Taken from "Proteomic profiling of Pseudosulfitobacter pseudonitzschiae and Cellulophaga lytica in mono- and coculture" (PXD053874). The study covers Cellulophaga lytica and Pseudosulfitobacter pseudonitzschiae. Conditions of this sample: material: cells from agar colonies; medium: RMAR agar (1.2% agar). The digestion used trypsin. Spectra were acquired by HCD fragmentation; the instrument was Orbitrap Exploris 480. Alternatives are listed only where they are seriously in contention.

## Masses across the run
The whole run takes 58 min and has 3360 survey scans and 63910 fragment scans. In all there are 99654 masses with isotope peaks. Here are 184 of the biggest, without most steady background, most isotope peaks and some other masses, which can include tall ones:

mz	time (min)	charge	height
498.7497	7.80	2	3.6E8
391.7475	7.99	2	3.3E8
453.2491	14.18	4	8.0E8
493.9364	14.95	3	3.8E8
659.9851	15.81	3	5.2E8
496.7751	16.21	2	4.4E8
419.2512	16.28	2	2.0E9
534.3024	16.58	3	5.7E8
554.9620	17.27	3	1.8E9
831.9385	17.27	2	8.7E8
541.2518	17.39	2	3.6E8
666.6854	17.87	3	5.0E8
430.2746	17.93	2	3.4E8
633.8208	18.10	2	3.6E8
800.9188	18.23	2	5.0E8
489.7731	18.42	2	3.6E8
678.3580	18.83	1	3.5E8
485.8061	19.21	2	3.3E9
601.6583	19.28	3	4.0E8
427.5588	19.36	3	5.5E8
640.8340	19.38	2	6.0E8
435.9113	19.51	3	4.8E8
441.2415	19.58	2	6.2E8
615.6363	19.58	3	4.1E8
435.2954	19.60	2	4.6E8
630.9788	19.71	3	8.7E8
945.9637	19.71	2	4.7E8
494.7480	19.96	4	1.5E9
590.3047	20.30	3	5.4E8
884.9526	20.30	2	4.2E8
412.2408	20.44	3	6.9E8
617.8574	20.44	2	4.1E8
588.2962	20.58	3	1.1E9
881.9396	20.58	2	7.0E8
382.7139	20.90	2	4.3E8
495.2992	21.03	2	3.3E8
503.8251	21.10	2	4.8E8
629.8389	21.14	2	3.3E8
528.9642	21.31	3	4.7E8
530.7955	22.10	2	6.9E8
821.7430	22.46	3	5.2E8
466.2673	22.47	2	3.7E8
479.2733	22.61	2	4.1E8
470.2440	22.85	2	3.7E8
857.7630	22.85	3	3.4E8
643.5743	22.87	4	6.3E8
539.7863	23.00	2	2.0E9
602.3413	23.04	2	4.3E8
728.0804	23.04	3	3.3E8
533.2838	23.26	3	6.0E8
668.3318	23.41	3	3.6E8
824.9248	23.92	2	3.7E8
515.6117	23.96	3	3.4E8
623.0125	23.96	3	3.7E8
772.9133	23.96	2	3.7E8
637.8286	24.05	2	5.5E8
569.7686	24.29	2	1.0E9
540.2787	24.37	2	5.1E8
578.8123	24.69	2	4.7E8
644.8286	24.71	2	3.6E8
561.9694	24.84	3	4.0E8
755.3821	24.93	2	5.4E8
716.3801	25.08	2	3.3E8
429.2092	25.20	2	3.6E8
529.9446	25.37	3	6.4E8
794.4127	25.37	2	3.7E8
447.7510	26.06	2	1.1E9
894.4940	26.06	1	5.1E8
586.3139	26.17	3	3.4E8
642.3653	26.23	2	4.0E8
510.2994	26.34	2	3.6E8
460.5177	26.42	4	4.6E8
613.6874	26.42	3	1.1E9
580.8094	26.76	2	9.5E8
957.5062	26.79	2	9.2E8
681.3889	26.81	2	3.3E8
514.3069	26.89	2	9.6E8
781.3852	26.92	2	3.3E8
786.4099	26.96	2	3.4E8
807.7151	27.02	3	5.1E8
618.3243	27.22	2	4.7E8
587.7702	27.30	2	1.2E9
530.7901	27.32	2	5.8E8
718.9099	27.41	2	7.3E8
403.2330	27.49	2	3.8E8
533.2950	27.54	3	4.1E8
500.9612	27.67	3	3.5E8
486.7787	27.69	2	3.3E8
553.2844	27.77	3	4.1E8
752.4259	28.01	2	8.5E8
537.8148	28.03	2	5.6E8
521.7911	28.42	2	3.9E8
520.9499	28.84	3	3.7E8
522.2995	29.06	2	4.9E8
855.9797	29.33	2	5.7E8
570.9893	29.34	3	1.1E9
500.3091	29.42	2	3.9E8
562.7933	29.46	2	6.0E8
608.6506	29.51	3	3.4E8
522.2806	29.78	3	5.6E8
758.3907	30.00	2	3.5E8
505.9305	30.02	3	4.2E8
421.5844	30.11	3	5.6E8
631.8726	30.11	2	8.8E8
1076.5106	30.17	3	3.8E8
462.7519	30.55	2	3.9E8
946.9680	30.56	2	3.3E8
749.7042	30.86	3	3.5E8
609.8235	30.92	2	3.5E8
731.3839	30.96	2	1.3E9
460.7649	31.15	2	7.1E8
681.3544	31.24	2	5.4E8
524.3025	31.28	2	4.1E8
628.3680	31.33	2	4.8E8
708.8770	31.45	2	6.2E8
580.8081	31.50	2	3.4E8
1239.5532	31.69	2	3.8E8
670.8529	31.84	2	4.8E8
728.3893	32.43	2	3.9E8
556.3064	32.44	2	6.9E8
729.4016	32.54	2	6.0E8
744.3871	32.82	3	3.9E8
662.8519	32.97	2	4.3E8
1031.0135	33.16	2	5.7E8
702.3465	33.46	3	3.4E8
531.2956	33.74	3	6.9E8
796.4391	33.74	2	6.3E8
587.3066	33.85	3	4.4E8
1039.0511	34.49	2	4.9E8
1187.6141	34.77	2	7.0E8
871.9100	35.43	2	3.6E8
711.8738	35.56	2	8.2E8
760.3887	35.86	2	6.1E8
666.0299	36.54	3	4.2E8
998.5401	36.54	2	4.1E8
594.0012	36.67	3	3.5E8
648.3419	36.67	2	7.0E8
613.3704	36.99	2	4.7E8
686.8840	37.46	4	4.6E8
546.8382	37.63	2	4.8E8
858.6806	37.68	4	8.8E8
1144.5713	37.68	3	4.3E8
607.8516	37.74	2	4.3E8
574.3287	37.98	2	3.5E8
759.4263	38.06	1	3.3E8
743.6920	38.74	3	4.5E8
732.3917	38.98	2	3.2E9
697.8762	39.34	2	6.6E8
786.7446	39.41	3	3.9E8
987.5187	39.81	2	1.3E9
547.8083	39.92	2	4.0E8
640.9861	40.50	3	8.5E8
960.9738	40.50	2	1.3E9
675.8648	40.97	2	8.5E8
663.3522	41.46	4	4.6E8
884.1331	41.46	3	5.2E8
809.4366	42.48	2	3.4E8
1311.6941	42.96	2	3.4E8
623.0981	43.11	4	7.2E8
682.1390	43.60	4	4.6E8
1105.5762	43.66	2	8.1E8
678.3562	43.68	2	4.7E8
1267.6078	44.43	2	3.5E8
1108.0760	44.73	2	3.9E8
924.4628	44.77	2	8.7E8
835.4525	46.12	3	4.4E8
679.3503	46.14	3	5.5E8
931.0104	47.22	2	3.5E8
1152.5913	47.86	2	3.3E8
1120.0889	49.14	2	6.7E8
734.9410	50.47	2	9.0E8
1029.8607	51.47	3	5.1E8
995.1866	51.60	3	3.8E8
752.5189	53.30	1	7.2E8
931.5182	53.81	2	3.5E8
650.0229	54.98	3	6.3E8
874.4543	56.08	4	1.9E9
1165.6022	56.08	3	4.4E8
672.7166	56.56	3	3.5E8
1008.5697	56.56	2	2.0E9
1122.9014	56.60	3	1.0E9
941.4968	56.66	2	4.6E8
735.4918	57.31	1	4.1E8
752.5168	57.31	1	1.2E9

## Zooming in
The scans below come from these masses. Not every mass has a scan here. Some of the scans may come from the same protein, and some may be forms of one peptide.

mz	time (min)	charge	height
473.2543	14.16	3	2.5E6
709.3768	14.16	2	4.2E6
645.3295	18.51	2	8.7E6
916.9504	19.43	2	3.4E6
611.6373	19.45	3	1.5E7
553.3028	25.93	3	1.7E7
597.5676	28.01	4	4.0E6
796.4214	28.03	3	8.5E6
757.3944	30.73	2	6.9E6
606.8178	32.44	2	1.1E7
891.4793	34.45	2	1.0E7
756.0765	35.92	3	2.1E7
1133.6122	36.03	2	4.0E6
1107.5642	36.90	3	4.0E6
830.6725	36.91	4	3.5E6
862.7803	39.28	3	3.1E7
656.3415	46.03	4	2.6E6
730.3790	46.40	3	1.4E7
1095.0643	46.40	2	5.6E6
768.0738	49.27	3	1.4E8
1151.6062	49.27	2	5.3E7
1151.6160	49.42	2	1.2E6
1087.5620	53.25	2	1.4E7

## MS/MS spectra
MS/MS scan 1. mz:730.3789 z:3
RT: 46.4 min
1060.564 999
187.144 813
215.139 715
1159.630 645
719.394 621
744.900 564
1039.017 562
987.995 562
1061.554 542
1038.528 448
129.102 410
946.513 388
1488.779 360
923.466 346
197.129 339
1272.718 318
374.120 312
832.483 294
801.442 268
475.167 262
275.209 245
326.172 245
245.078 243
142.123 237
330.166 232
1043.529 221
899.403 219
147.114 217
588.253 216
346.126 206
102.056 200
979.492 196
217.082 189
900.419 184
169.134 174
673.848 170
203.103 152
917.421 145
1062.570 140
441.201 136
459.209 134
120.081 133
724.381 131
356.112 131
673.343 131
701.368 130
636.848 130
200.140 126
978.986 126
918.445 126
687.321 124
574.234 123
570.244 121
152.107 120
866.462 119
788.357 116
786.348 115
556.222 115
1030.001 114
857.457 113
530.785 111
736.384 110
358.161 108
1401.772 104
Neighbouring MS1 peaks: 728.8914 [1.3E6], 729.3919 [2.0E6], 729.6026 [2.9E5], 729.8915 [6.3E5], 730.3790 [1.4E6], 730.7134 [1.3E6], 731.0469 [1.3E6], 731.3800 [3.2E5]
Identified fragments:
1060.564: y9
187.144: a2
215.139: b2
1159.630: y10
719.394: y6
744.900: y13 2+
987.995: y17 2+
1038.528: y18 2+
129.102: y1-H2O
946.513: y8
1488.779: y13
923.466: y16 2+
197.129: b2-H2O
1272.718: y11
374.120: int(EDE)
832.483: y7
801.442: y14 2+
475.167: int(TEDE)
275.209: y2
326.172: b3-H2O
245.078: int(ED)
330.166: int(EIS)
1043.529: y9-NH3
899.403: b8-H2O
147.114: y1
588.253: b5
346.126: int(TED)
102.056: imm(E)
979.492: y17-NH3 2+
217.082: int(SE)
917.421: b8
441.201: b4-H2O
459.209: b4
724.381: p-H2O 3+
356.112: int(EDE-H2O)
978.986: y17-H2O 2+
570.244: b5-H2O
788.357: b7
1030.001: y18-NH3 2+
857.457: y15-NH3 2+
530.785: y9 2+
736.384: y13-NH3 2+
358.161: int(DEI)
1401.772: y12
Candidates:
  LTEDEISELVNNLSEEVKK 0.99

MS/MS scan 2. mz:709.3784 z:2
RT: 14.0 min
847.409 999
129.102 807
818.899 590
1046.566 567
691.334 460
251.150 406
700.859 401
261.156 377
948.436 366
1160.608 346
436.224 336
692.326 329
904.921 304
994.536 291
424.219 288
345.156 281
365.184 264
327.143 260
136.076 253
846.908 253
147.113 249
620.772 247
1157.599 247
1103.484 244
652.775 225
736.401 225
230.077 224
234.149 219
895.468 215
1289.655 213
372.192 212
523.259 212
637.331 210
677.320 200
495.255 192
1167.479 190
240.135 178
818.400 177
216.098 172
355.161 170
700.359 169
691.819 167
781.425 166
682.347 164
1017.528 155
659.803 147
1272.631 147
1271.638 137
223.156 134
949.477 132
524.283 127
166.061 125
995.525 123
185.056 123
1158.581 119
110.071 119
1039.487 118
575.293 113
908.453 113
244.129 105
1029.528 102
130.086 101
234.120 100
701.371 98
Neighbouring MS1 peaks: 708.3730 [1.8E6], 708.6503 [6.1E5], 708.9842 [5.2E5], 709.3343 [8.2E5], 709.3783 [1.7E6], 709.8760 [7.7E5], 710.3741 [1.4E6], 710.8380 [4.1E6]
Identified fragments:
129.102: y1-H2O
1046.566: y9
700.859: p-NH3 2+
261.156: y2
1160.608: y10
994.536: b9
424.219: y3
136.076: imm(Y)
147.113: y1
1157.599: b10
736.401: y6
895.468: b8
1289.655: y11
372.192: b3
637.331: y5
240.135: b2-H2O
355.161: b3-NH3
781.425: b7
682.347: b6
1272.631: y11-NH3
1271.638: b11
524.283: int(PNVVN)
244.129: y2-NH3
1029.528: y9-NH3
130.086: y1-NH3
Candidates:
  KENPNVVNVYNK 0.99

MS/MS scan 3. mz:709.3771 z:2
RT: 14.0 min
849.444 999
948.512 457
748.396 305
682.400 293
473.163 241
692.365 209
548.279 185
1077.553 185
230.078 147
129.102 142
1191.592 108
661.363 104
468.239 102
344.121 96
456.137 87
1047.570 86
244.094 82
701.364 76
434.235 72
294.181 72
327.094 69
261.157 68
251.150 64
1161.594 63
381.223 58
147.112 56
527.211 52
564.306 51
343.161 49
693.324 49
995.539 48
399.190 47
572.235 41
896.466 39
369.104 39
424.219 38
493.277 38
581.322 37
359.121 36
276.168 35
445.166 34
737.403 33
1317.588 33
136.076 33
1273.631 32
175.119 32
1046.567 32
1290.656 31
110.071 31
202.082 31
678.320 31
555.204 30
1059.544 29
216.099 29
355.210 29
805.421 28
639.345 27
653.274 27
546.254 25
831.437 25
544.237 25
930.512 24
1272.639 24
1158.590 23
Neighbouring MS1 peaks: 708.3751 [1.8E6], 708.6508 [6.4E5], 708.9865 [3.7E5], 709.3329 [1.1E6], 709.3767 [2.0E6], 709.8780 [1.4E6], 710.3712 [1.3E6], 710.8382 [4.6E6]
Same precursor as scan 2 and at about the same time. Recurring here: scan 2's y1, y2, y3 and y9.
Identified fragments:
129.102: y1-H2O
261.157: y2
147.112: y1
424.219: y3
136.076: imm(Y)
1046.567: y9
1272.639: y11-NH3
Candidates:
  KENPNVVNVYNK 0.90

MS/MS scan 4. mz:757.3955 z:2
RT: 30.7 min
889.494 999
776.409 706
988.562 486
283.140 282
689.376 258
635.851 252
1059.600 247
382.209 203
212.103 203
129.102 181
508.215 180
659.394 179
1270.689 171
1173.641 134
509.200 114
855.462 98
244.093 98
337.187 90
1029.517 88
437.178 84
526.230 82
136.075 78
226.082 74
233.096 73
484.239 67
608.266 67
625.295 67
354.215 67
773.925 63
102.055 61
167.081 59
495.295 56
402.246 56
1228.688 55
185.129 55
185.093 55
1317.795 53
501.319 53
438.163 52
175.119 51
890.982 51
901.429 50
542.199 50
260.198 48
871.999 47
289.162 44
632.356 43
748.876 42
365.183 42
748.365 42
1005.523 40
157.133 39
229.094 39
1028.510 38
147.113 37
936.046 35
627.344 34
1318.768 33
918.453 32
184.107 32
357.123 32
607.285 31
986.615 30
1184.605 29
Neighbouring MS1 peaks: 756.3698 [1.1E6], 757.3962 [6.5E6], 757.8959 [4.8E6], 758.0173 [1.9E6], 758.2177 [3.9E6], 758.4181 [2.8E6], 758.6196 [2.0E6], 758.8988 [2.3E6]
Identified fragments:
889.494: y8
776.409: y7
988.562: y9
283.140: int(PNA)
689.376: y6
635.851: y12 2+
1059.600: y10
382.209: int(PNAV)
212.103: int(NP)
508.215: b5-H2O
1270.689: y12
1173.641: y11
509.200: b5-NH3
244.093: b2
437.178: b4-H2O
526.230: b5
226.082: b2-H2O
608.266: b6-NH3
625.295: b6
102.055: a1
495.295: int(PNAVI)
402.246: y3
501.319: y4
438.163: b4-NH3
175.119: y1
289.162: y2
632.356: y5
748.876: p-NH3 2+
627.344: y12-NH3 2+
184.107: int(NP-CO)
607.285: b6-H2O
Candidates:
  ENPNAVISGMVINR 0.99

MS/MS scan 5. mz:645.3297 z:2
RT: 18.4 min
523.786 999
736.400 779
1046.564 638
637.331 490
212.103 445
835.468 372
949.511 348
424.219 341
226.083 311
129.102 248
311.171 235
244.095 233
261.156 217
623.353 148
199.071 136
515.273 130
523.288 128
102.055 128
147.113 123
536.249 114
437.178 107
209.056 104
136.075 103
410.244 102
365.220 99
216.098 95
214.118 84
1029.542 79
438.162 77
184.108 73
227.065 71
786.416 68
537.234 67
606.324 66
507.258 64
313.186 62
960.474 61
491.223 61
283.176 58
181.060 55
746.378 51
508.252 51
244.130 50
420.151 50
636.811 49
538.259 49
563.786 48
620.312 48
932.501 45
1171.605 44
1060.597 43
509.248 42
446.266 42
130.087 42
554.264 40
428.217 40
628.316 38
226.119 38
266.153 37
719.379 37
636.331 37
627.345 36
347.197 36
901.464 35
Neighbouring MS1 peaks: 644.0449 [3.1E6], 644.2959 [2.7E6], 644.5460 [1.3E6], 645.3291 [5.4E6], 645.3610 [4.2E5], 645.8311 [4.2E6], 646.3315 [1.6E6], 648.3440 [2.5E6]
Against scan 3, this peptide measures about 128.09 Da lighter. Recurring here: scan 3's y1, y2, y3 and y9.
Identified fragments:
523.786: y9 2+
736.400: y6
1046.564: y9
637.331: y5
212.103: int(NP)
835.468: y7
949.511: y8
424.219: y3
226.083: b2-H2O
129.102: y1-H2O
311.171: int(PNV)
244.095: b2
261.156: y2
623.353: int(PNVVNV)
515.273: y9-NH3 2+
523.288: y4
102.055: a1
147.113: y1
536.249: b5-H2O
437.178: b4-H2O
136.075: imm(Y)
216.098: a2
214.118: int(NV)
1029.542: y9-NH3
438.162: b4-NH3
184.108: int(NP-CO)
227.065: b2-NH3
537.234: b5-NH3
313.186: int(NVV)
491.223: int(NVYN)
244.130: y2-NH3
636.811: p-NH3 2+
130.087: y1-NH3
719.379: y6-NH3
Candidates:
  ENPNVVNVYNK 0.99

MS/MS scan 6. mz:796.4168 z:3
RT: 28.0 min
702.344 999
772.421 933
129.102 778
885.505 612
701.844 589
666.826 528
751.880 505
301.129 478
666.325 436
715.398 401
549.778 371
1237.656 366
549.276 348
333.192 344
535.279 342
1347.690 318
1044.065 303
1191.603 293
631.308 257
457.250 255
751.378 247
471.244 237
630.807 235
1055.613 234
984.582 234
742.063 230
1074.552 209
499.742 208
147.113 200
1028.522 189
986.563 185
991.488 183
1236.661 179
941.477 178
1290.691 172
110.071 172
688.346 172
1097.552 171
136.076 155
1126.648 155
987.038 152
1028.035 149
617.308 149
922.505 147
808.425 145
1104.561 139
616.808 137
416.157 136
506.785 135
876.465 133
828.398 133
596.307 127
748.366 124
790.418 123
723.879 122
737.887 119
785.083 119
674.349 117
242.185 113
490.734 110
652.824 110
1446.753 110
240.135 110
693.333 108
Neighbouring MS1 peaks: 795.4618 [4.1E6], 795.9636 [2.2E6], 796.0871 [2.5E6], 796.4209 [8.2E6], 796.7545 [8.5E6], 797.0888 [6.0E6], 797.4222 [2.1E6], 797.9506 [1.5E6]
Identified fragments:
129.102: y1-H2O
301.129: b2
333.192: y2
1347.690: y12
1044.065: y19 2+
1191.603: y10
471.244: b8 2+
742.063: y20 3+
147.113: y1
986.563: y18 2+
991.488: y8
941.477: b8
1290.691: y11
110.071: imm(H)
1097.552: b10
136.076: imm(Y)
1028.035: b19 2+
922.505: y17 2+
1104.561: y9
416.157: b3
876.465: y7
828.398: b7
596.307: y10 2+
748.366: y6
790.418: p-H2O 3+
723.879: y13 2+
674.349: y12 2+
1446.753: y13
Candidates:
  YHDKGLNIVGVSLDKNATEWK 0.99

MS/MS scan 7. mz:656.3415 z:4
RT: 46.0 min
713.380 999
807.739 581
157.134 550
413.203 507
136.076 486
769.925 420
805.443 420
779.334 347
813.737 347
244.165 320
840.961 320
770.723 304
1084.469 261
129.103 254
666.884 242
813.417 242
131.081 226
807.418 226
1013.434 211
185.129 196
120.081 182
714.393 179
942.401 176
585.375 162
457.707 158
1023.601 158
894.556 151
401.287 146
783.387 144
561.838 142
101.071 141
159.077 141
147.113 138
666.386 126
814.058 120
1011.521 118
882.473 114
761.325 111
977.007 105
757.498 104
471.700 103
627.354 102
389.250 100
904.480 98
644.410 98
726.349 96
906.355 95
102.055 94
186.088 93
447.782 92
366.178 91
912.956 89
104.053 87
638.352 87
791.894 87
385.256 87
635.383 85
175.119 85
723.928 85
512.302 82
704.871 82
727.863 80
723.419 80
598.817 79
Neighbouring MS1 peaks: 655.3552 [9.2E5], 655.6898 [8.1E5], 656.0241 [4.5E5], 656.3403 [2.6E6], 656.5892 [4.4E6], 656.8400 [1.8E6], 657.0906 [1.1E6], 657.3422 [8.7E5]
Identified fragments:
157.134: a2
770.723: y19 3+
129.103: y1-H2O
813.417: y20 3+
185.129: b2
120.081: imm(F)
783.387: y13-NH3 2+
101.071: imm(Q)
147.113: y1
1011.521: y8
882.473: y7
977.007: y16 2+
102.055: imm(E)
912.956: y15 2+
791.894: y13 2+
727.863: y12 2+
598.817: y10 2+
Candidates:
  ALQDEIKEIQEEGKEFEVNFVK 0.90
Probable co-eluting peptide: VEHPDNSYAALDGMVEHIKDILR, charge 4, m/z 656.33; its peaks: y1 175.119, b3 366.178, y3 401.287, y5 644.410, y6 757.498, b7 779.334, y7 894.556, b8 942.401, b9 1013.434, y8 1023.601, b10 1084.469

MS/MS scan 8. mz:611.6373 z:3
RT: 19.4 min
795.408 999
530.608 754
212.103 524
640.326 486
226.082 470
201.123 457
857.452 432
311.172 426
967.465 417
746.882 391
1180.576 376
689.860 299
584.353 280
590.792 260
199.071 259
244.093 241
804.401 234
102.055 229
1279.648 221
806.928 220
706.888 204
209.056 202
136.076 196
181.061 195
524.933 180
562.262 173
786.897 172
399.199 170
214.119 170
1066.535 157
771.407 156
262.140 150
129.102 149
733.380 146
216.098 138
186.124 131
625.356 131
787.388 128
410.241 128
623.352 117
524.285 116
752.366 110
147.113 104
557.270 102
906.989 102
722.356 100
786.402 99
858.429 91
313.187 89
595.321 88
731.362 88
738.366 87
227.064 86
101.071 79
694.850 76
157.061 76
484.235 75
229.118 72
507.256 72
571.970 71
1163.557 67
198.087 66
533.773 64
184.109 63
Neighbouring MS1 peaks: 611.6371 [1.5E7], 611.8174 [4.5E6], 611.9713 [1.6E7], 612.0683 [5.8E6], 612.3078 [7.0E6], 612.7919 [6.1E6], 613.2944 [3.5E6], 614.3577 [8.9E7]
Against scan 5, this peptide measures about 543.25 Da heavier. The peaks in common include scan 5's b2 and y1. Shifted by that mass: scan 5's y2 to 804.401 (y6 here), y3 to 967.465 (y7 here), y4 to 1066.535 (y8 here), y5 to 1180.576 (y9 here), y6 to 1279.648 (y10 here).
Identified fragments:
795.408: y13 2+
530.608: y13 3+
212.103: int(NP)
640.326: y10 2+
226.082: b2-H2O
311.172: int(PNV)
967.465: y7
746.882: y12 2+
1180.576: y9
689.860: y11 2+
590.792: y9 2+
244.093: b2
804.401: y6
102.055: a1
1279.648: y10
136.076: imm(Y)
562.262: y4
786.897: y13-NH3 2+
399.199: y3
214.119: int(NV)
1066.535: y8
262.140: y2
129.102: y1-H2O
216.098: a2
186.124: int(NV-CO)
410.241: int(PNVV)
623.352: int(PNVVNV)
524.285: int(PNVVN)
147.113: y1
313.187: int(NVV)
738.366: y12-NH3 2+
227.064: b2-NH3
484.235: y7 2+
1163.557: y9-NH3
533.773: y8 2+
184.109: int(NP-CO)
Candidates:
  ENPNVVNVYNKYHDK 0.99

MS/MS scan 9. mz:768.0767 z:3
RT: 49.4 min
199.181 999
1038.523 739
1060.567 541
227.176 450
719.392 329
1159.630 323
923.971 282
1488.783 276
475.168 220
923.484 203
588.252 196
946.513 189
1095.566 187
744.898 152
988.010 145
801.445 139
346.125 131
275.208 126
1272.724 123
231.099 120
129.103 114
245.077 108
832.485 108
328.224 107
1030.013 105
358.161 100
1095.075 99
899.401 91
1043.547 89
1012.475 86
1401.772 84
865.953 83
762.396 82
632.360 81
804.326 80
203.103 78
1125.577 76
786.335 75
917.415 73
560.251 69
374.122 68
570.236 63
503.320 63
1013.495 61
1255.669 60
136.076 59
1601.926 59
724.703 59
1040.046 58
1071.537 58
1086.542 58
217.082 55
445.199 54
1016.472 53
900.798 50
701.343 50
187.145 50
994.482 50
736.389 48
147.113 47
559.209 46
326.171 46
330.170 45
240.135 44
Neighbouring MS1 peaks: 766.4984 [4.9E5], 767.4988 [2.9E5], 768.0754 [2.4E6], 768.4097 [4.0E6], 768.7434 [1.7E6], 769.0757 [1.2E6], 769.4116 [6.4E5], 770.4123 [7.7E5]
Against scan 1, the neutral mass is about 113.09 Da heavier. The peaks in common include that scan's y11, y12, y13, y13 2+, y14 2+, y16 2+, y17 2+ and y18 2+. Shifted by that mass: that scan's b2 to 328.224 (b3 here), b5 to 701.343 (b6 here).
Identified fragments:
199.181: a2
1038.523: y18 2+
1060.567: y9
227.176: b2
719.392: y6
1159.630: y10
1488.783: y13
475.168: int(TEDE)
923.484: y16 2+
946.513: y8
744.898: y13 2+
988.010: y17 2+
801.445: y14 2+
346.125: int(TED)
275.208: y2
1272.724: y11
231.099: int(TE)
129.103: y1-H2O
245.077: int(ED)
832.485: y7
328.224: b3
1030.013: y18-NH3 2+
358.161: int(DEI)
1095.075: y19 2+
1043.547: y9-NH3
1012.475: b9-H2O
1401.772: y12
865.953: y15 2+
762.396: p-NH3 3+
632.360: y5
203.103: int(TE-CO)
1125.577: b10-H2O
374.122: int(EDE)
503.320: y4
1255.669: y11-NH3
1086.542: y19-NH3 2+
217.082: int(SE)
701.343: b6
736.389: y13-NH3 2+
147.113: y1
Candidates:
  ILTEDEISELVNNLSEEVKK 0.99

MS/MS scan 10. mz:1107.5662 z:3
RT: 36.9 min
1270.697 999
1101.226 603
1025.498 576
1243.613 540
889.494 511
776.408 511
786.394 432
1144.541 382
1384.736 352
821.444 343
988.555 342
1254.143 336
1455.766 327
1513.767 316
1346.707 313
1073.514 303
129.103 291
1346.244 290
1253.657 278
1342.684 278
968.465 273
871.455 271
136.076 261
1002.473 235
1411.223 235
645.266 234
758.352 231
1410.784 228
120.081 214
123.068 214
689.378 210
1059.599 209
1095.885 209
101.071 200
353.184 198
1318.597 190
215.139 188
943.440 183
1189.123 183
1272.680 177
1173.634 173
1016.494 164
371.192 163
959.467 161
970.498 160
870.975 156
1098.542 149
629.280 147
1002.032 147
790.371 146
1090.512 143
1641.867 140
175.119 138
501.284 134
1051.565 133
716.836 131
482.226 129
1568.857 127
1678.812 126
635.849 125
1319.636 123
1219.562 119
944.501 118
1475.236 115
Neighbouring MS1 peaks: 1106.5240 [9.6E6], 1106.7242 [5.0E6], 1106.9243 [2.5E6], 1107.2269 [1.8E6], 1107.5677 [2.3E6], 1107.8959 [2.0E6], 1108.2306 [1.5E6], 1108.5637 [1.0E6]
Identified fragments:
1270.697: y12
1101.226: p-H2O 3+
1025.498: b17 2+
889.494: y8
776.408: y7
1384.736: y13
821.444: y15 2+
988.555: y9
1513.767: y14
1253.657: y22 2+
968.465: b16 2+
120.081: imm(F)
689.378: y6
1059.599: y10
101.071: imm(Q)
353.184: b3-H2O
1318.597: b11
215.139: a2
943.440: b8
1189.123: y21 2+
1173.634: y11
1016.494: b17-H2O 2+
371.192: b3
959.467: b16-H2O 2+
870.975: y16 2+
629.280: b5
790.371: b13 2+
1090.512: b9
1641.867: y15
175.119: y1
716.836: b12 2+
482.226: b4-H2O
1678.812: b14
635.849: y12 2+
1219.562: b10
944.501: y17 2+
1475.236: y26 2+
Candidates:
  EIQEEGKEFEVNFVKENPNAVISGMVINR at M+1 0.99

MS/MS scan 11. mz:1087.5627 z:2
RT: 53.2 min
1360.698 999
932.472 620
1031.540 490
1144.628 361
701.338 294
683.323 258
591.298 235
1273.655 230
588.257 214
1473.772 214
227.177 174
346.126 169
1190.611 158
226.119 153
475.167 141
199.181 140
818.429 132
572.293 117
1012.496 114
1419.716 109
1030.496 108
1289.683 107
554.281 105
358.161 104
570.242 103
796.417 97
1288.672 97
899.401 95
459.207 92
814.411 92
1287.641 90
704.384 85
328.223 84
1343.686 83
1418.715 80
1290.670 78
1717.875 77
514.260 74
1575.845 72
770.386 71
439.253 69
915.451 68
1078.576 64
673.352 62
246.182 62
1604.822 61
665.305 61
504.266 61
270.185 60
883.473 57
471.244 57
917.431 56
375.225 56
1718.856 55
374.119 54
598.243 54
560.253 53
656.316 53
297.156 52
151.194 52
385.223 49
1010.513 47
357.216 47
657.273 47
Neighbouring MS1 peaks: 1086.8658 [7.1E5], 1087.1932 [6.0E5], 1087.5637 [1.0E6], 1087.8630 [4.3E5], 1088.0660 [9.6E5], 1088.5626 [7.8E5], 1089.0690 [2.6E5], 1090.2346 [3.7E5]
Compared with scan 9, this peptide measures about 128.10 Da lighter. The peaks in common include scan 9's b2, b3 and b6. Moved by the same mass: scan 9's y4 to 375.225 (y3 here), y5 to 504.266 (y4 here), y6 to 591.298 (y5 here), y7 to 704.384 (y6 here), y8 to 818.429 (y7 here).
Identified fragments:
1360.698: y12
932.472: y8
1031.540: y9
1144.628: y10
701.338: b6
683.323: b6-H2O
591.298: y5
1273.655: y11
1473.772: y13
227.177: b2
346.126: int(TED)
475.167: int(TEDE)
199.181: a2
818.429: y7
572.293: b5
1012.496: b9-H2O
1030.496: b9
554.281: b5-H2O
358.161: int(DEI)
796.417: b7-H2O
459.207: int(LTED)
814.411: b7
704.384: y6
328.223: b3
1343.686: y12-NH3
1717.875: y15
439.253: b4-H2O
915.451: y8-NH3
246.182: y2
504.266: y4
375.225: y3
374.119: int(EDE)
357.216: y3-H2O
Candidates:
  ILTEDEISELVNNLSEEVK 0.99

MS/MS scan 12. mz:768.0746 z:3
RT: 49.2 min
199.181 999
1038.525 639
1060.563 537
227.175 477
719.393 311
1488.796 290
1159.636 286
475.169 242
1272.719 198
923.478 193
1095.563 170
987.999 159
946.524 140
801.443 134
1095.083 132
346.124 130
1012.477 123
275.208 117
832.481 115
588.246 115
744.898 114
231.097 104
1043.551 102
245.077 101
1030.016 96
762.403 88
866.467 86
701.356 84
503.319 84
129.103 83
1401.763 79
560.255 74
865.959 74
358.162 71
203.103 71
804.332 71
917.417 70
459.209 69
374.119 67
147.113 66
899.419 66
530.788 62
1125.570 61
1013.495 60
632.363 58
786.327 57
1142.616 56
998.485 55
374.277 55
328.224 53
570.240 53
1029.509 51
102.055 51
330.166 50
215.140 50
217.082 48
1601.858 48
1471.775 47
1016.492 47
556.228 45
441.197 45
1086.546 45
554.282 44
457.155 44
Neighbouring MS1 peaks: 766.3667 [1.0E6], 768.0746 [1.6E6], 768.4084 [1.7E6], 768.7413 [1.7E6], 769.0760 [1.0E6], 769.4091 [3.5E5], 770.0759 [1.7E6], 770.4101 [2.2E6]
The same precursor as scan 9 and at about the same time. The peaks in common include that scan's y12, y13, y13 2+, y14 2+, y15 2+, y16 2+, y17 2+ and y18 2+.
Identified fragments:
199.181: a2
1038.525: y18 2+
1060.563: y9
227.175: b2
719.393: y6
1488.796: y13
1159.636: y10
475.169: int(TEDE)
1272.719: y11
923.478: y16 2+
987.999: y17 2+
946.524: y8
801.443: y14 2+
346.124: int(TED)
1012.477: b9-H2O
275.208: y2
832.481: y7
744.898: y13 2+
231.097: int(TE)
245.077: int(ED)
1030.016: y18-NH3 2+
762.403: p-NH3 3+
866.467: y15 2+ isotope
503.319: y4
129.103: y1-H2O
1401.763: y12
865.959: y15 2+
358.162: int(DEI)
203.103: int(TE-CO)
459.209: int(LTED)
374.119: int(EDE)
147.113: y1
530.788: y9 2+
1125.570: b10-H2O
632.363: y5
1142.616: y10-NH3
374.277: y3
328.224: b3
1029.509: y18-H2O 2+
102.055: imm(E)
330.166: int(EIS)
215.140: int(LT)
217.082: int(SE)
1471.775: y13-NH3
1086.546: y19-NH3 2+
554.282: b5-H2O
Candidates:
  ILTEDEISELVNNLSEEVKK 0.99

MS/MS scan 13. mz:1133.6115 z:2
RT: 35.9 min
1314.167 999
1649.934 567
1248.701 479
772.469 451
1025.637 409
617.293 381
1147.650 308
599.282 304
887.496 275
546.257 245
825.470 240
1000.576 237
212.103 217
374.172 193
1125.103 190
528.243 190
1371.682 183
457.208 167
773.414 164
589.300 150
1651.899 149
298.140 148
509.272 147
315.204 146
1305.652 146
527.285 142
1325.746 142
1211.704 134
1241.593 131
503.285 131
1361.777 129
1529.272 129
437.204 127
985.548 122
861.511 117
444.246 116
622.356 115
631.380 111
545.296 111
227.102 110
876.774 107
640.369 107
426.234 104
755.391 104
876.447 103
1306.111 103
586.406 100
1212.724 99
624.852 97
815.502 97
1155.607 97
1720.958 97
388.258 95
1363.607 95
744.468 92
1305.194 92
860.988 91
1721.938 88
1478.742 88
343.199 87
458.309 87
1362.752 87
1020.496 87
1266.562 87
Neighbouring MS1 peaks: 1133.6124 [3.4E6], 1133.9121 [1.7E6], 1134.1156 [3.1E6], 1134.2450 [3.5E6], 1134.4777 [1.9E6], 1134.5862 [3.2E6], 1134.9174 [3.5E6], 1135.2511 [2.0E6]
Identified fragments:
1649.934: y16
1025.637: y10
617.293: b6
599.282: b6-H2O
546.257: b5
825.470: y16 2+
374.172: int(PEF)
1125.103: p-NH3 2+
528.243: b5-H2O
589.300: a6
298.140: b3
1325.746: y13
1211.704: y12
1241.593: b12
503.285: y5
631.380: y6
815.502: y8
1720.958: y17
388.258: y4
744.468: y7
860.988: y17 2+
Candidates:
  APEFTAPNLNGEPLALKDALGK 0.99

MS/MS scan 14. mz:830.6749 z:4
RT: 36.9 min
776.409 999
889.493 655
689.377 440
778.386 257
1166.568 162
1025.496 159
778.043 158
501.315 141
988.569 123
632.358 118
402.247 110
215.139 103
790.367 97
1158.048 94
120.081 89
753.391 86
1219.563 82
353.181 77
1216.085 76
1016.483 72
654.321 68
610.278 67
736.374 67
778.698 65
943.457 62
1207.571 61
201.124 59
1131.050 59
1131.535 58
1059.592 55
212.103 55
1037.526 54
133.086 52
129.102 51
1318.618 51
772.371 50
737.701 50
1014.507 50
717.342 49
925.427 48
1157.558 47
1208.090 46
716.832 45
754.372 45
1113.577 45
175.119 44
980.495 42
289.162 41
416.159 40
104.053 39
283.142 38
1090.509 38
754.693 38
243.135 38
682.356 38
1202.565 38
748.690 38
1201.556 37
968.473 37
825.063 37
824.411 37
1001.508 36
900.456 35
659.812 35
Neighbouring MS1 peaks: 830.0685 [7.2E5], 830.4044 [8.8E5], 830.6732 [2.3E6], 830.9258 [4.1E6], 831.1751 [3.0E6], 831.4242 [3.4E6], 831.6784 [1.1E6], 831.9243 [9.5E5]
Relative to scan 4, the neutral mass is about 1805.89 Da heavier. Shared peaks include that scan's y3, y4, y5, y6, y7, y8, y9 and y10.
Identified fragments:
776.409: y7
889.493: y8
689.377: y6
1166.568: b20 2+
1025.496: b17 2+
778.043: b20 3+
501.315: y4
988.569: y9
632.358: y5
402.247: y3
215.139: a2
790.367: b13 2+
1158.048: b20-NH3 2+
120.081: imm(F)
1219.563: b10
353.181: b3-H2O
1216.085: b21 2+
1016.483: b17-H2O 2+
610.278: b10 2+
1207.571: b21-NH3 2+
201.124: int(IS)
1131.050: b19 2+
1059.592: y10
212.103: int(NP)
1318.618: b11
925.427: b8-H2O
1157.558: b20-H2O 2+
716.832: b12 2+
754.372: b19 3+
175.119: y1
289.162: y2
104.053: imm(M)
283.142: int(PNA)
1090.509: b9
243.135: b2
968.473: b16 2+
659.812: b11 2+
Candidates:
  EIQEEGKEFEVNFVKENPNAVISGMVINR 0.99

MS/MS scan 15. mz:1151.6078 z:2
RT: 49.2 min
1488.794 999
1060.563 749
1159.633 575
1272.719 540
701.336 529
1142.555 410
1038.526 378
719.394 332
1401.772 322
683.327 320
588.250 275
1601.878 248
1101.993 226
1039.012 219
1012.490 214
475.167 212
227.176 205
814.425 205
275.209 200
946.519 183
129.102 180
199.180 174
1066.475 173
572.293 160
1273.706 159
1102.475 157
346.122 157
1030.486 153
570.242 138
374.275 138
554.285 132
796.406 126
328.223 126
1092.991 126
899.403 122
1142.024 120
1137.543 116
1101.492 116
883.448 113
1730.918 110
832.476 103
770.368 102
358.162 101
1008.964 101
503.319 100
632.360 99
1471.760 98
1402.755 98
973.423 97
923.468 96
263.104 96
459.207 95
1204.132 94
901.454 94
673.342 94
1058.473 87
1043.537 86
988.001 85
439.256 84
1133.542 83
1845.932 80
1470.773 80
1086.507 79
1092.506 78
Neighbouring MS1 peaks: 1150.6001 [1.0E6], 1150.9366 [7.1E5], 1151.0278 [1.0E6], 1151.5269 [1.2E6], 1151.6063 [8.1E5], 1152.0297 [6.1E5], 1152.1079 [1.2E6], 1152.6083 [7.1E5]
Same neutral mass as scan 12, in a different charge state and at about the same time. Shared peaks include scan 12's y9, y10, y11, y12, y13, y16 2+, y17 2+ and y18 2+.
Identified fragments:
1488.794: y13
1060.563: y9
1159.633: y10
1272.719: y11
701.336: b6
1038.526: y18 2+
719.394: y6
1401.772: y12
683.327: b6-H2O
1601.878: y14
1012.490: b9-H2O
475.167: int(TEDE)
227.176: b2
814.425: b7
275.209: y2
946.519: y8
129.102: y1-H2O
199.180: a2
572.293: b5
346.122: int(TED)
1030.486: b9
374.275: y3
554.285: b5-H2O
796.406: b7-H2O
328.223: b3
883.448: b8-H2O
1730.918: y15
832.476: y7
358.162: int(DEI)
503.319: y4
632.360: y5
1471.760: y13-NH3
923.468: y16 2+
459.207: int(LTED)
901.454: b8
673.342: a6
1043.537: y9-NH3
988.001: y17 2+
439.256: b4-H2O
1845.932: y16
1470.773: y13-H2O
Candidates:
  ILTEDEISELVNNLSEEVKK 0.99

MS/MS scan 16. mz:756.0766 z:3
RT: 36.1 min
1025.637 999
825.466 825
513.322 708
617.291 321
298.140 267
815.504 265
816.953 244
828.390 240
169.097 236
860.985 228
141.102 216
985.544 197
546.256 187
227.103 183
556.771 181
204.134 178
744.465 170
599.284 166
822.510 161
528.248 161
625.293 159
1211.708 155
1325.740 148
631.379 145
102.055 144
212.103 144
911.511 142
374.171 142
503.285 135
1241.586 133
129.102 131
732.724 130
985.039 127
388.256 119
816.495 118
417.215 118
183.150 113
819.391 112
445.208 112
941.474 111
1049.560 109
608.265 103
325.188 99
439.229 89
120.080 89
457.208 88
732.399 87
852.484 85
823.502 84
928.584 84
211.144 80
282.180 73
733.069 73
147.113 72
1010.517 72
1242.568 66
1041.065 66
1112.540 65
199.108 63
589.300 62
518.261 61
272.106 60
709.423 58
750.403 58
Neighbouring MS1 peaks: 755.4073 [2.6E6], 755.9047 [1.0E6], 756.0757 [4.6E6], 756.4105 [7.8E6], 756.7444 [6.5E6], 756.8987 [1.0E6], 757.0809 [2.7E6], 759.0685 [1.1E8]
The same neutral mass as scan 13, in a different charge state and at about the same time. The peaks in common include that scan's y6, y7, y8, y10, y12, y13, y16 2+ and y17 2+.
Identified fragments:
1025.637: y10
825.466: y16 2+
513.322: y10 2+
617.291: b6
298.140: b3
815.504: y8
816.953: y16-NH3 2+
828.390: b8
169.097: b2
860.985: y17 2+
141.102: a2
985.544: y19 2+ isotope
546.256: b5
227.103: int(PE)
204.134: y2
744.465: y7
599.284: b6-H2O
528.248: b5-H2O
625.293: int(PNLNGE)
1211.708: y12
1325.740: y13
631.379: y6
102.055: imm(E)
212.103: int(PN)
911.511: y18 2+
374.171: int(PEF)
503.285: y5
1241.586: b12
129.102: y1-H2O
985.039: y19 2+
388.256: y4
417.215: a4
183.150: int(PL-CO)
445.208: b4
941.474: b9
1049.560: y20 2+
325.188: int(PNL)
439.229: int(PNLN)
120.080: imm(F)
732.399: y21 3+
928.584: y9
211.144: int(PL)
282.180: int(PLA)
147.113: y1
1112.540: b11
199.108: int(PE-CO)
589.300: a6
518.261: a5
750.403: p-NH3 3+
Candidates:
  APEFTAPNLNGEPLALKDALGK 0.95

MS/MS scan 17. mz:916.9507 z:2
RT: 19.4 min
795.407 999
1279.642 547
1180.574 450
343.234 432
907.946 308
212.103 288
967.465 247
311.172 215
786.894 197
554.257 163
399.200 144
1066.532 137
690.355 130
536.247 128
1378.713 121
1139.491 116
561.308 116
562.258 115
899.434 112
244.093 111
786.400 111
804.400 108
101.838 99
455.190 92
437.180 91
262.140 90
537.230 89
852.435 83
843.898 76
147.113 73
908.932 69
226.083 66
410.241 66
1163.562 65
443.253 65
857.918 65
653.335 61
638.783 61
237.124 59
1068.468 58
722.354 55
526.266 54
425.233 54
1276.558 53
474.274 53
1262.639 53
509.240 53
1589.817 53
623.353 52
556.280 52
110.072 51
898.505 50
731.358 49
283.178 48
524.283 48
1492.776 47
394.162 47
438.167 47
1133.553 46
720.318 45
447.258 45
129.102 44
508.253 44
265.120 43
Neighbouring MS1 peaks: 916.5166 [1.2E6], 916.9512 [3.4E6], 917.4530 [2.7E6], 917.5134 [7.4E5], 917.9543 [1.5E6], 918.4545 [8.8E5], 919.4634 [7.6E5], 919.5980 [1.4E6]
Same neutral mass as scan 8, at another charge and at about the same time. Shared peaks include that scan's y3, y4, y6, y7, y8, y9, y10 and y13 2+.
Identified fragments:
795.407: y13 2+
1279.642: y10
1180.574: y9
907.946: p-H2O 2+
212.103: int(NP)
967.465: y7
311.172: int(PNV)
786.894: y13-NH3 2+
554.257: b5
399.200: y3
1066.532: y8
690.355: y5
536.247: b5-H2O
1378.713: y11
562.258: y4
244.093: b2
804.400: y6
455.190: b4
437.180: b4-H2O
262.140: y2
537.230: b5-NH3
852.435: y14 2+
843.898: b14 2+
147.113: y1
226.083: b2-H2O
410.241: int(PNVV)
526.266: a5
1589.817: y13
623.353: int(PNVVNV)
110.072: imm(H)
524.283: int(PNVVN)
438.167: b4-NH3
129.102: y1-H2O
Candidates:
  ENPNVVNVYNKYHDK 0.99

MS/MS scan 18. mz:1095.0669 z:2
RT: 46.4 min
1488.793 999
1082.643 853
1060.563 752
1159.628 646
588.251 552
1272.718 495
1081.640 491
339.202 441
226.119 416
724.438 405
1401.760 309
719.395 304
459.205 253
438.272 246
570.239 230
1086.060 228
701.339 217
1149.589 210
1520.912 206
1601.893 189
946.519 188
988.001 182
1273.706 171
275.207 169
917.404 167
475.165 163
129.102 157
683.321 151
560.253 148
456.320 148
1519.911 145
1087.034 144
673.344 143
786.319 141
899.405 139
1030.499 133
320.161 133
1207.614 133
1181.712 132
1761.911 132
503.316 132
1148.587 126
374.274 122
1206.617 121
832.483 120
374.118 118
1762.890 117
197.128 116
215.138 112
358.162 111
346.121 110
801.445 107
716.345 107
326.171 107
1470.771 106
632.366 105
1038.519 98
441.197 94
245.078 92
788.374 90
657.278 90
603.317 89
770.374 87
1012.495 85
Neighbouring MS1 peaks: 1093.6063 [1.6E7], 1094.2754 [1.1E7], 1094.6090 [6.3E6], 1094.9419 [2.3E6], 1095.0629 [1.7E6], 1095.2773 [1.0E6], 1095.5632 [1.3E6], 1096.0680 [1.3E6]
Same neutral mass as scan 1, at another charge and at about the same time. Shared peaks include that scan's y9, y10, y11, y12, y13, y14 2+, y17 2+ and y18 2+.
Identified fragments:
1488.793: y13
1060.563: y9
1159.628: y10
588.251: b5
1272.718: y11
1401.760: y12
719.395: y6
459.205: b4
570.239: b5-H2O
1086.060: p-H2O 2+
701.339: b6
1601.893: y14
946.519: y8
988.001: y17 2+
275.207: y2
917.404: b8
475.165: int(TEDE)
129.102: y1-H2O
683.321: b6-H2O
560.253: a5
673.344: a6
899.405: b8-H2O
1030.499: b9
503.316: y4
374.274: y3
832.483: y7
374.118: int(EDE)
197.128: b2-H2O
215.138: b2
358.162: int(DEI)
801.445: y14 2+
326.171: b3-H2O
1470.771: y13-H2O
632.366: y5
1038.519: y18 2+
441.197: b4-H2O
245.078: int(ED)
788.374: b7
1012.495: b9-H2O
Candidates:
  LTEDEISELVNNLSEEVKK 0.99

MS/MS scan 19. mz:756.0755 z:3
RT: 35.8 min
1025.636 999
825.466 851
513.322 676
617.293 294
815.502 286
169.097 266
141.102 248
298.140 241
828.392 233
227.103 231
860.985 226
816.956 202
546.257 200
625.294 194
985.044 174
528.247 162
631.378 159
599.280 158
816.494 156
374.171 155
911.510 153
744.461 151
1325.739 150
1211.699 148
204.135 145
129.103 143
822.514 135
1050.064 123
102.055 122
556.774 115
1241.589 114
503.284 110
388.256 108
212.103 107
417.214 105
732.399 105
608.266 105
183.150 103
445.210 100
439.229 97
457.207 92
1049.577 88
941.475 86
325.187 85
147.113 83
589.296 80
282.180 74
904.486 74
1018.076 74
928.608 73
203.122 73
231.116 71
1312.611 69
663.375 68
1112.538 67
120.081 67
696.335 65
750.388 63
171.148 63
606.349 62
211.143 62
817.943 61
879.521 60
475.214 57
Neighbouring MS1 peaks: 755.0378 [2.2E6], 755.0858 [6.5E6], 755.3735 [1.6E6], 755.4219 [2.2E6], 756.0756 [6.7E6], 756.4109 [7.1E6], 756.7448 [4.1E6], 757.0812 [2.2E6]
Same precursor as scan 16 and at about the same time. The peaks in common include scan 16's y10 2+, y12, y13, y16 2+, y17 2+, y18 2+, y19 2+ and y21 3+.
Identified fragments:
1025.636: y10
825.466: y16 2+
513.322: y10 2+
617.293: b6
815.502: y8
169.097: b2
141.102: a2
298.140: b3
828.392: b8
227.103: int(PE)
860.985: y17 2+
816.956: y16-NH3 2+
546.257: b5
625.294: int(PNLNGE)
985.044: y19 2+
528.247: b5-H2O
631.378: y6
599.280: b6-H2O
374.171: int(PEF)
911.510: y18 2+
744.461: y7
1325.739: y13
1211.699: y12
204.135: y2
129.103: y1-H2O
102.055: imm(E)
1241.589: b12
503.284: y5
388.256: y4
212.103: int(PN)
417.214: a4
732.399: y21 3+
183.150: int(PL-CO)
445.210: b4
439.229: int(PNLN)
941.475: b9
325.187: int(PNL)
147.113: y1
589.296: a6
282.180: int(PLA)
663.375: y13 2+
1112.538: b11
120.081: imm(F)
696.335: b7-H2O
606.349: y12 2+
211.143: int(PL)
Candidates:
  APEFTAPNLNGEPLALKDALGK 0.95

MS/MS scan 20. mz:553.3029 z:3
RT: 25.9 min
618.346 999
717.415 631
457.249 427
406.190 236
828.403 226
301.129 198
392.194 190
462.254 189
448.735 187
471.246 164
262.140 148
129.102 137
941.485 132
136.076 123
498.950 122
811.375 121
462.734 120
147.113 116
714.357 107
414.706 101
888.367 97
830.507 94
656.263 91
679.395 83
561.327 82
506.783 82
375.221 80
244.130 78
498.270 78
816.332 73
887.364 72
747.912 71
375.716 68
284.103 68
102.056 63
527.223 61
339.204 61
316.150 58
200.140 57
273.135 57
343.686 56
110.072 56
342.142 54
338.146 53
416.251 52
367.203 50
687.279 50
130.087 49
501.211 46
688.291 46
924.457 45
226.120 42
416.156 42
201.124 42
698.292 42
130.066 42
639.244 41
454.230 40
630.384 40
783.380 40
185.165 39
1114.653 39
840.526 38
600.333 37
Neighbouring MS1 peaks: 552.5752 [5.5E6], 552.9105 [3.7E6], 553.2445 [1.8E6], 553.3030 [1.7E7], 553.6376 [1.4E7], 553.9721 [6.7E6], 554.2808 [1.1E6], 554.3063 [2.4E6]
Against scan 6, the neutral mass is about 729.34 Da lighter. Recurring here: scan 6's b2, b3, b7, b8, b8 2+ and y1. Moved by the same mass: scan 6's y8 to 262.140 (y2 here), y9 to 375.221 (y3 here), y10 to 462.254 (y4 here), y12 to 618.346 (y6 here), y13 to 717.415 (y7 here).
Identified fragments:
618.346: y6
717.415: y7
406.190: b7-NH3 2+
828.403: b7
301.129: b2
462.254: y4
471.246: b8 2+
262.140: y2
129.102: y1-H2O
941.485: b8
136.076: imm(Y)
498.950: y14 3+
811.375: b7-NH3
462.734: b8-NH3 2+
147.113: y1
714.357: b6
414.706: b7 2+
830.507: y8
679.395: y13 2+
561.327: y5
375.221: y3
244.130: y2-H2O
747.912: y14 2+
527.223: b4-NH3
316.150: int(SLD)
273.135: a2
110.072: imm(H)
130.087: y1-NH3
924.457: b8-NH3
416.156: b3
201.124: int(SL)
1114.653: y11
600.333: y6-H2O
Candidates:
  YHDKGLNIVGVSLDK 0.99
Probable co-eluting peptide: AHEYWEAIEANHEG, charge 3, m/z 552.58; its peaks: b3 338.146, y3 342.142, b4 501.211, y6 656.263, b6 816.332, b7 887.364

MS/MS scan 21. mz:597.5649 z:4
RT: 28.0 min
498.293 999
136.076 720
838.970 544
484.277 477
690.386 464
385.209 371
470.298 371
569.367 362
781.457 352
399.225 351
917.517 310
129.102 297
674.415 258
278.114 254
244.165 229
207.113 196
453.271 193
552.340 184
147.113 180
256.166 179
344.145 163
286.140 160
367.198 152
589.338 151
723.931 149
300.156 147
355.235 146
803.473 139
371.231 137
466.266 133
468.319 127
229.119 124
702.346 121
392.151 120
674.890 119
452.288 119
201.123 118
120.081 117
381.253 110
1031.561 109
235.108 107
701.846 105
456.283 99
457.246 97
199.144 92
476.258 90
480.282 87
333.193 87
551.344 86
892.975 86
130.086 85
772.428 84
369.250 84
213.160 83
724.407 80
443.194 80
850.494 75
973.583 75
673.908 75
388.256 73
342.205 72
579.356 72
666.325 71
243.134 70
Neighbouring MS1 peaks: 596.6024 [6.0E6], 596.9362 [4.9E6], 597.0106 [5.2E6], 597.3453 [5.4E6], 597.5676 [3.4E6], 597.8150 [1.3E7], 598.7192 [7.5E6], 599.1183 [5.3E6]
Identified fragments:
136.076: imm(Y)
129.102: y1-H2O
147.113: y1
466.266: b13 3+
333.193: y2
130.086: y1-NH3
Candidates:
  YHDKGLNIVGVSLDKNATEWK 0.60

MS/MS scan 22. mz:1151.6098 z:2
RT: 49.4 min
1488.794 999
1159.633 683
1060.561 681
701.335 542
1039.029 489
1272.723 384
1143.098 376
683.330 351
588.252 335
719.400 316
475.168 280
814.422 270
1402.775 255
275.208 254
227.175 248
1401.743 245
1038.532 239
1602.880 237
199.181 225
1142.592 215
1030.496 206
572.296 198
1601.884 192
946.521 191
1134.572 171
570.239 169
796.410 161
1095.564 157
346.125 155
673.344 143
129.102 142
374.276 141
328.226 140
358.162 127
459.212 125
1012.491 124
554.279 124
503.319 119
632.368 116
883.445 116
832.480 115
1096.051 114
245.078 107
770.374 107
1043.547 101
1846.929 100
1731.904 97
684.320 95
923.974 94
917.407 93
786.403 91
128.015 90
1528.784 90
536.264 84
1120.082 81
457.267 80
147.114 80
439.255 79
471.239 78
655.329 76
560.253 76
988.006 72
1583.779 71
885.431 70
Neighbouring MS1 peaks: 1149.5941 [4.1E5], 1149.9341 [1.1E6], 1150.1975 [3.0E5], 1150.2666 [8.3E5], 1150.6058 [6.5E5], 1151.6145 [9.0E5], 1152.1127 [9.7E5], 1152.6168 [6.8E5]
Same neutral mass as scan 12, at another charge and at about the same time. Shared peaks include scan 12's y8, y9, y10, y11, y12, y13, y17 2+ and y18 2+.
Identified fragments:
1488.794: y13
1159.633: y10
1060.561: y9
701.335: b6
1039.029: y18 2+ isotope
1272.723: y11
1143.098: p-NH3 2+
683.330: b6-H2O
719.400: y6
475.168: int(TEDE)
814.422: b7
275.208: y2
227.175: b2
1401.743: y12
1038.532: y18 2+
1602.880: y14 isotope
199.181: a2
1142.592: p-H2O 2+
1030.496: b9
572.296: b5
1601.884: y14
946.521: y8
796.410: b7-H2O
346.125: int(TED)
673.344: a6
129.102: y1-H2O
374.276: y3
328.226: b3
358.162: int(DEI)
459.212: int(LTED)
1012.491: b9-H2O
554.279: b5-H2O
503.319: y4
632.368: y5
883.445: b8-H2O
832.480: y7
245.078: int(ED)
1043.547: y9-NH3
457.267: b4
147.114: y1
439.255: b4-H2O
988.006: y17 2+
Candidates:
  ILTEDEISELVNNLSEEVKK 0.99

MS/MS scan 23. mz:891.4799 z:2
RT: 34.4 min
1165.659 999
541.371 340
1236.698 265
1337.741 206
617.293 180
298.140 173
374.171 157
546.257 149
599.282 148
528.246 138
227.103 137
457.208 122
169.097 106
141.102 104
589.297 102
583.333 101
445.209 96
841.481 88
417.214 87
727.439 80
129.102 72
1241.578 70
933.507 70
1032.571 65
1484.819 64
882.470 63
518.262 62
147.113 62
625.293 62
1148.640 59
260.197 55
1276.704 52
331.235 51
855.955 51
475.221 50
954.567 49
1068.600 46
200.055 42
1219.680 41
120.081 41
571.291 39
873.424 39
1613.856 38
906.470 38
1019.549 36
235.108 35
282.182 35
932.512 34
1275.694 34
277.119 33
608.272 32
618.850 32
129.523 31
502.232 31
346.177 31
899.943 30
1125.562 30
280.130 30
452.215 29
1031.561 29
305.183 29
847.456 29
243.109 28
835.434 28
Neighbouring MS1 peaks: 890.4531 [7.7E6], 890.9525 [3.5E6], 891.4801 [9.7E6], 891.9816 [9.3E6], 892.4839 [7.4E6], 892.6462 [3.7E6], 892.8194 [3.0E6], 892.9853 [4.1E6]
Relative to scan 19, this peptide measures about 484.26 Da lighter. Recurring here: that scan's b2, b3, b4, b5, b6, b12 and y1. Shifted by that mass: scan 19's y7 to 260.197 (y2 here), y8 to 331.235 (y3 here), y10 to 541.371 (y5 here), y12 to 727.439 (y7 here), y13 to 841.481 (y8 here).
Identified fragments:
1165.659: y11
541.371: y5
1236.698: y12
1337.741: y13
617.293: b6
298.140: b3
374.171: int(PEF)
546.257: b5
599.282: b6-H2O
528.246: b5-H2O
227.103: int(PE)
169.097: b2
141.102: a2
589.297: a6
583.333: y11 2+
445.209: b4
841.481: y8
417.214: a4
727.439: y7
129.102: y1-H2O
1241.578: b12
1484.819: y14
882.470: p-H2O 2+
518.262: a5
147.113: y1
625.293: int(PNLNGE)
1148.640: y11-NH3
260.197: y2
331.235: y3
855.955: y16 2+
475.221: int(PEFT)
954.567: y9
1068.600: y10
1219.680: y12-NH3
120.081: imm(F)
1613.856: y15
282.182: int(PLA)
277.119: int(EF)
618.850: y12 2+
280.130: b3-H2O
Candidates:
  APEFTAPNLNGEPLALK 0.99

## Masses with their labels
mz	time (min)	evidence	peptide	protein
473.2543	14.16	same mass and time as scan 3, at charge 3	KENPNVVNVYNK	Alkyl hydroperoxide reductase/ Thiol specific antioxidant/ Mal allergen (F0RBI6)
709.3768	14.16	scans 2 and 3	KENPNVVNVYNK	Alkyl hydroperoxide reductase/ Thiol specific antioxidant/ Mal allergen (F0RBI6)
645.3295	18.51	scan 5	ENPNVVNVYNK	Alkyl hydroperoxide reductase/ Thiol specific antioxidant/ Mal allergen (F0RBI6)
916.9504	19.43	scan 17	ENPNVVNVYNKYHDK	Alkyl hydroperoxide reductase/ Thiol specific antioxidant/ Mal allergen (F0RBI6)
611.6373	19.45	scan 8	ENPNVVNVYNKYHDK	Alkyl hydroperoxide reductase/ Thiol specific antioxidant/ Mal allergen (F0RBI6)
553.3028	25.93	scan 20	YHDKGLNIVGVSLDK	Alkyl hydroperoxide reductase/ Thiol specific antioxidant/ Mal allergen (F0RBI6)
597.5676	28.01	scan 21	YHDKGLNIVGVSLDKNATEWK (uncertain)	Alkyl hydroperoxide reductase/ Thiol specific antioxidant/ Mal allergen (F0RBI6), if the peptide is right
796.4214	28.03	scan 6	YHDKGLNIVGVSLDKNATEWK	Alkyl hydroperoxide reductase/ Thiol specific antioxidant/ Mal allergen (F0RBI6)
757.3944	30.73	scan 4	ENPNAVISGMVINR	Alkyl hydroperoxide reductase/ Thiol specific antioxidant/ Mal allergen (F0RBI6)
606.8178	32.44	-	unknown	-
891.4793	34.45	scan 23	APEFTAPNLNGEPLALK	Alkyl hydroperoxide reductase/ Thiol specific antioxidant/ Mal allergen (F0RBI6)
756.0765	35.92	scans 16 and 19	APEFTAPNLNGEPLALKDALGK	Alkyl hydroperoxide reductase/ Thiol specific antioxidant/ Mal allergen (F0RBI6)
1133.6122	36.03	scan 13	APEFTAPNLNGEPLALKDALGK	Alkyl hydroperoxide reductase/ Thiol specific antioxidant/ Mal allergen (F0RBI6)
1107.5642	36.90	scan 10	EIQEEGKEFEVNFVKENPNAVISGMVINR at M+1	Alkyl hydroperoxide reductase/ Thiol specific antioxidant/ Mal allergen (F0RBI6)
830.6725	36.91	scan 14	EIQEEGKEFEVNFVKENPNAVISGMVINR	Alkyl hydroperoxide reductase/ Thiol specific antioxidant/ Mal allergen (F0RBI6)
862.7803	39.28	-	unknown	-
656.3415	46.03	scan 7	ALQDEIKEIQEEGKEFEVNFVK	Alkyl hydroperoxide reductase/ Thiol specific antioxidant/ Mal allergen (F0RBI6)
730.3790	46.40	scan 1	LTEDEISELVNNLSEEVKK	Alkyl hydroperoxide reductase/ Thiol specific antioxidant/ Mal allergen (F0RBI6)
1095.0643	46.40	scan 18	LTEDEISELVNNLSEEVKK	Alkyl hydroperoxide reductase/ Thiol specific antioxidant/ Mal allergen (F0RBI6)
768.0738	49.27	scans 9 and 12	ILTEDEISELVNNLSEEVKK	Alkyl hydroperoxide reductase/ Thiol specific antioxidant/ Mal allergen (F0RBI6)
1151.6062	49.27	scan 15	ILTEDEISELVNNLSEEVKK	Alkyl hydroperoxide reductase/ Thiol specific antioxidant/ Mal allergen (F0RBI6)
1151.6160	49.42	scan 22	ILTEDEISELVNNLSEEVKK	Alkyl hydroperoxide reductase/ Thiol specific antioxidant/ Mal allergen (F0RBI6)
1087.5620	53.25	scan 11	ILTEDEISELVNNLSEEVK	Alkyl hydroperoxide reductase/ Thiol specific antioxidant/ Mal allergen (F0RBI6)

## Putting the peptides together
- Scans 1, 2, 3, 4, 5, 6, 7, 8, 9, 10, 11, 12, 13, 14, 15, 16, 17, 18, 19, 20, 22 and 23: 13 peptides of Alkyl hydroperoxide reductase/ Thiol specific antioxidant/ Mal allergen (Celly_2819, F0RBI6). These scans cover residues 155-190, 196-215, 238-259 and 275-307 of its 369 residues. Scan 21 may belong here too.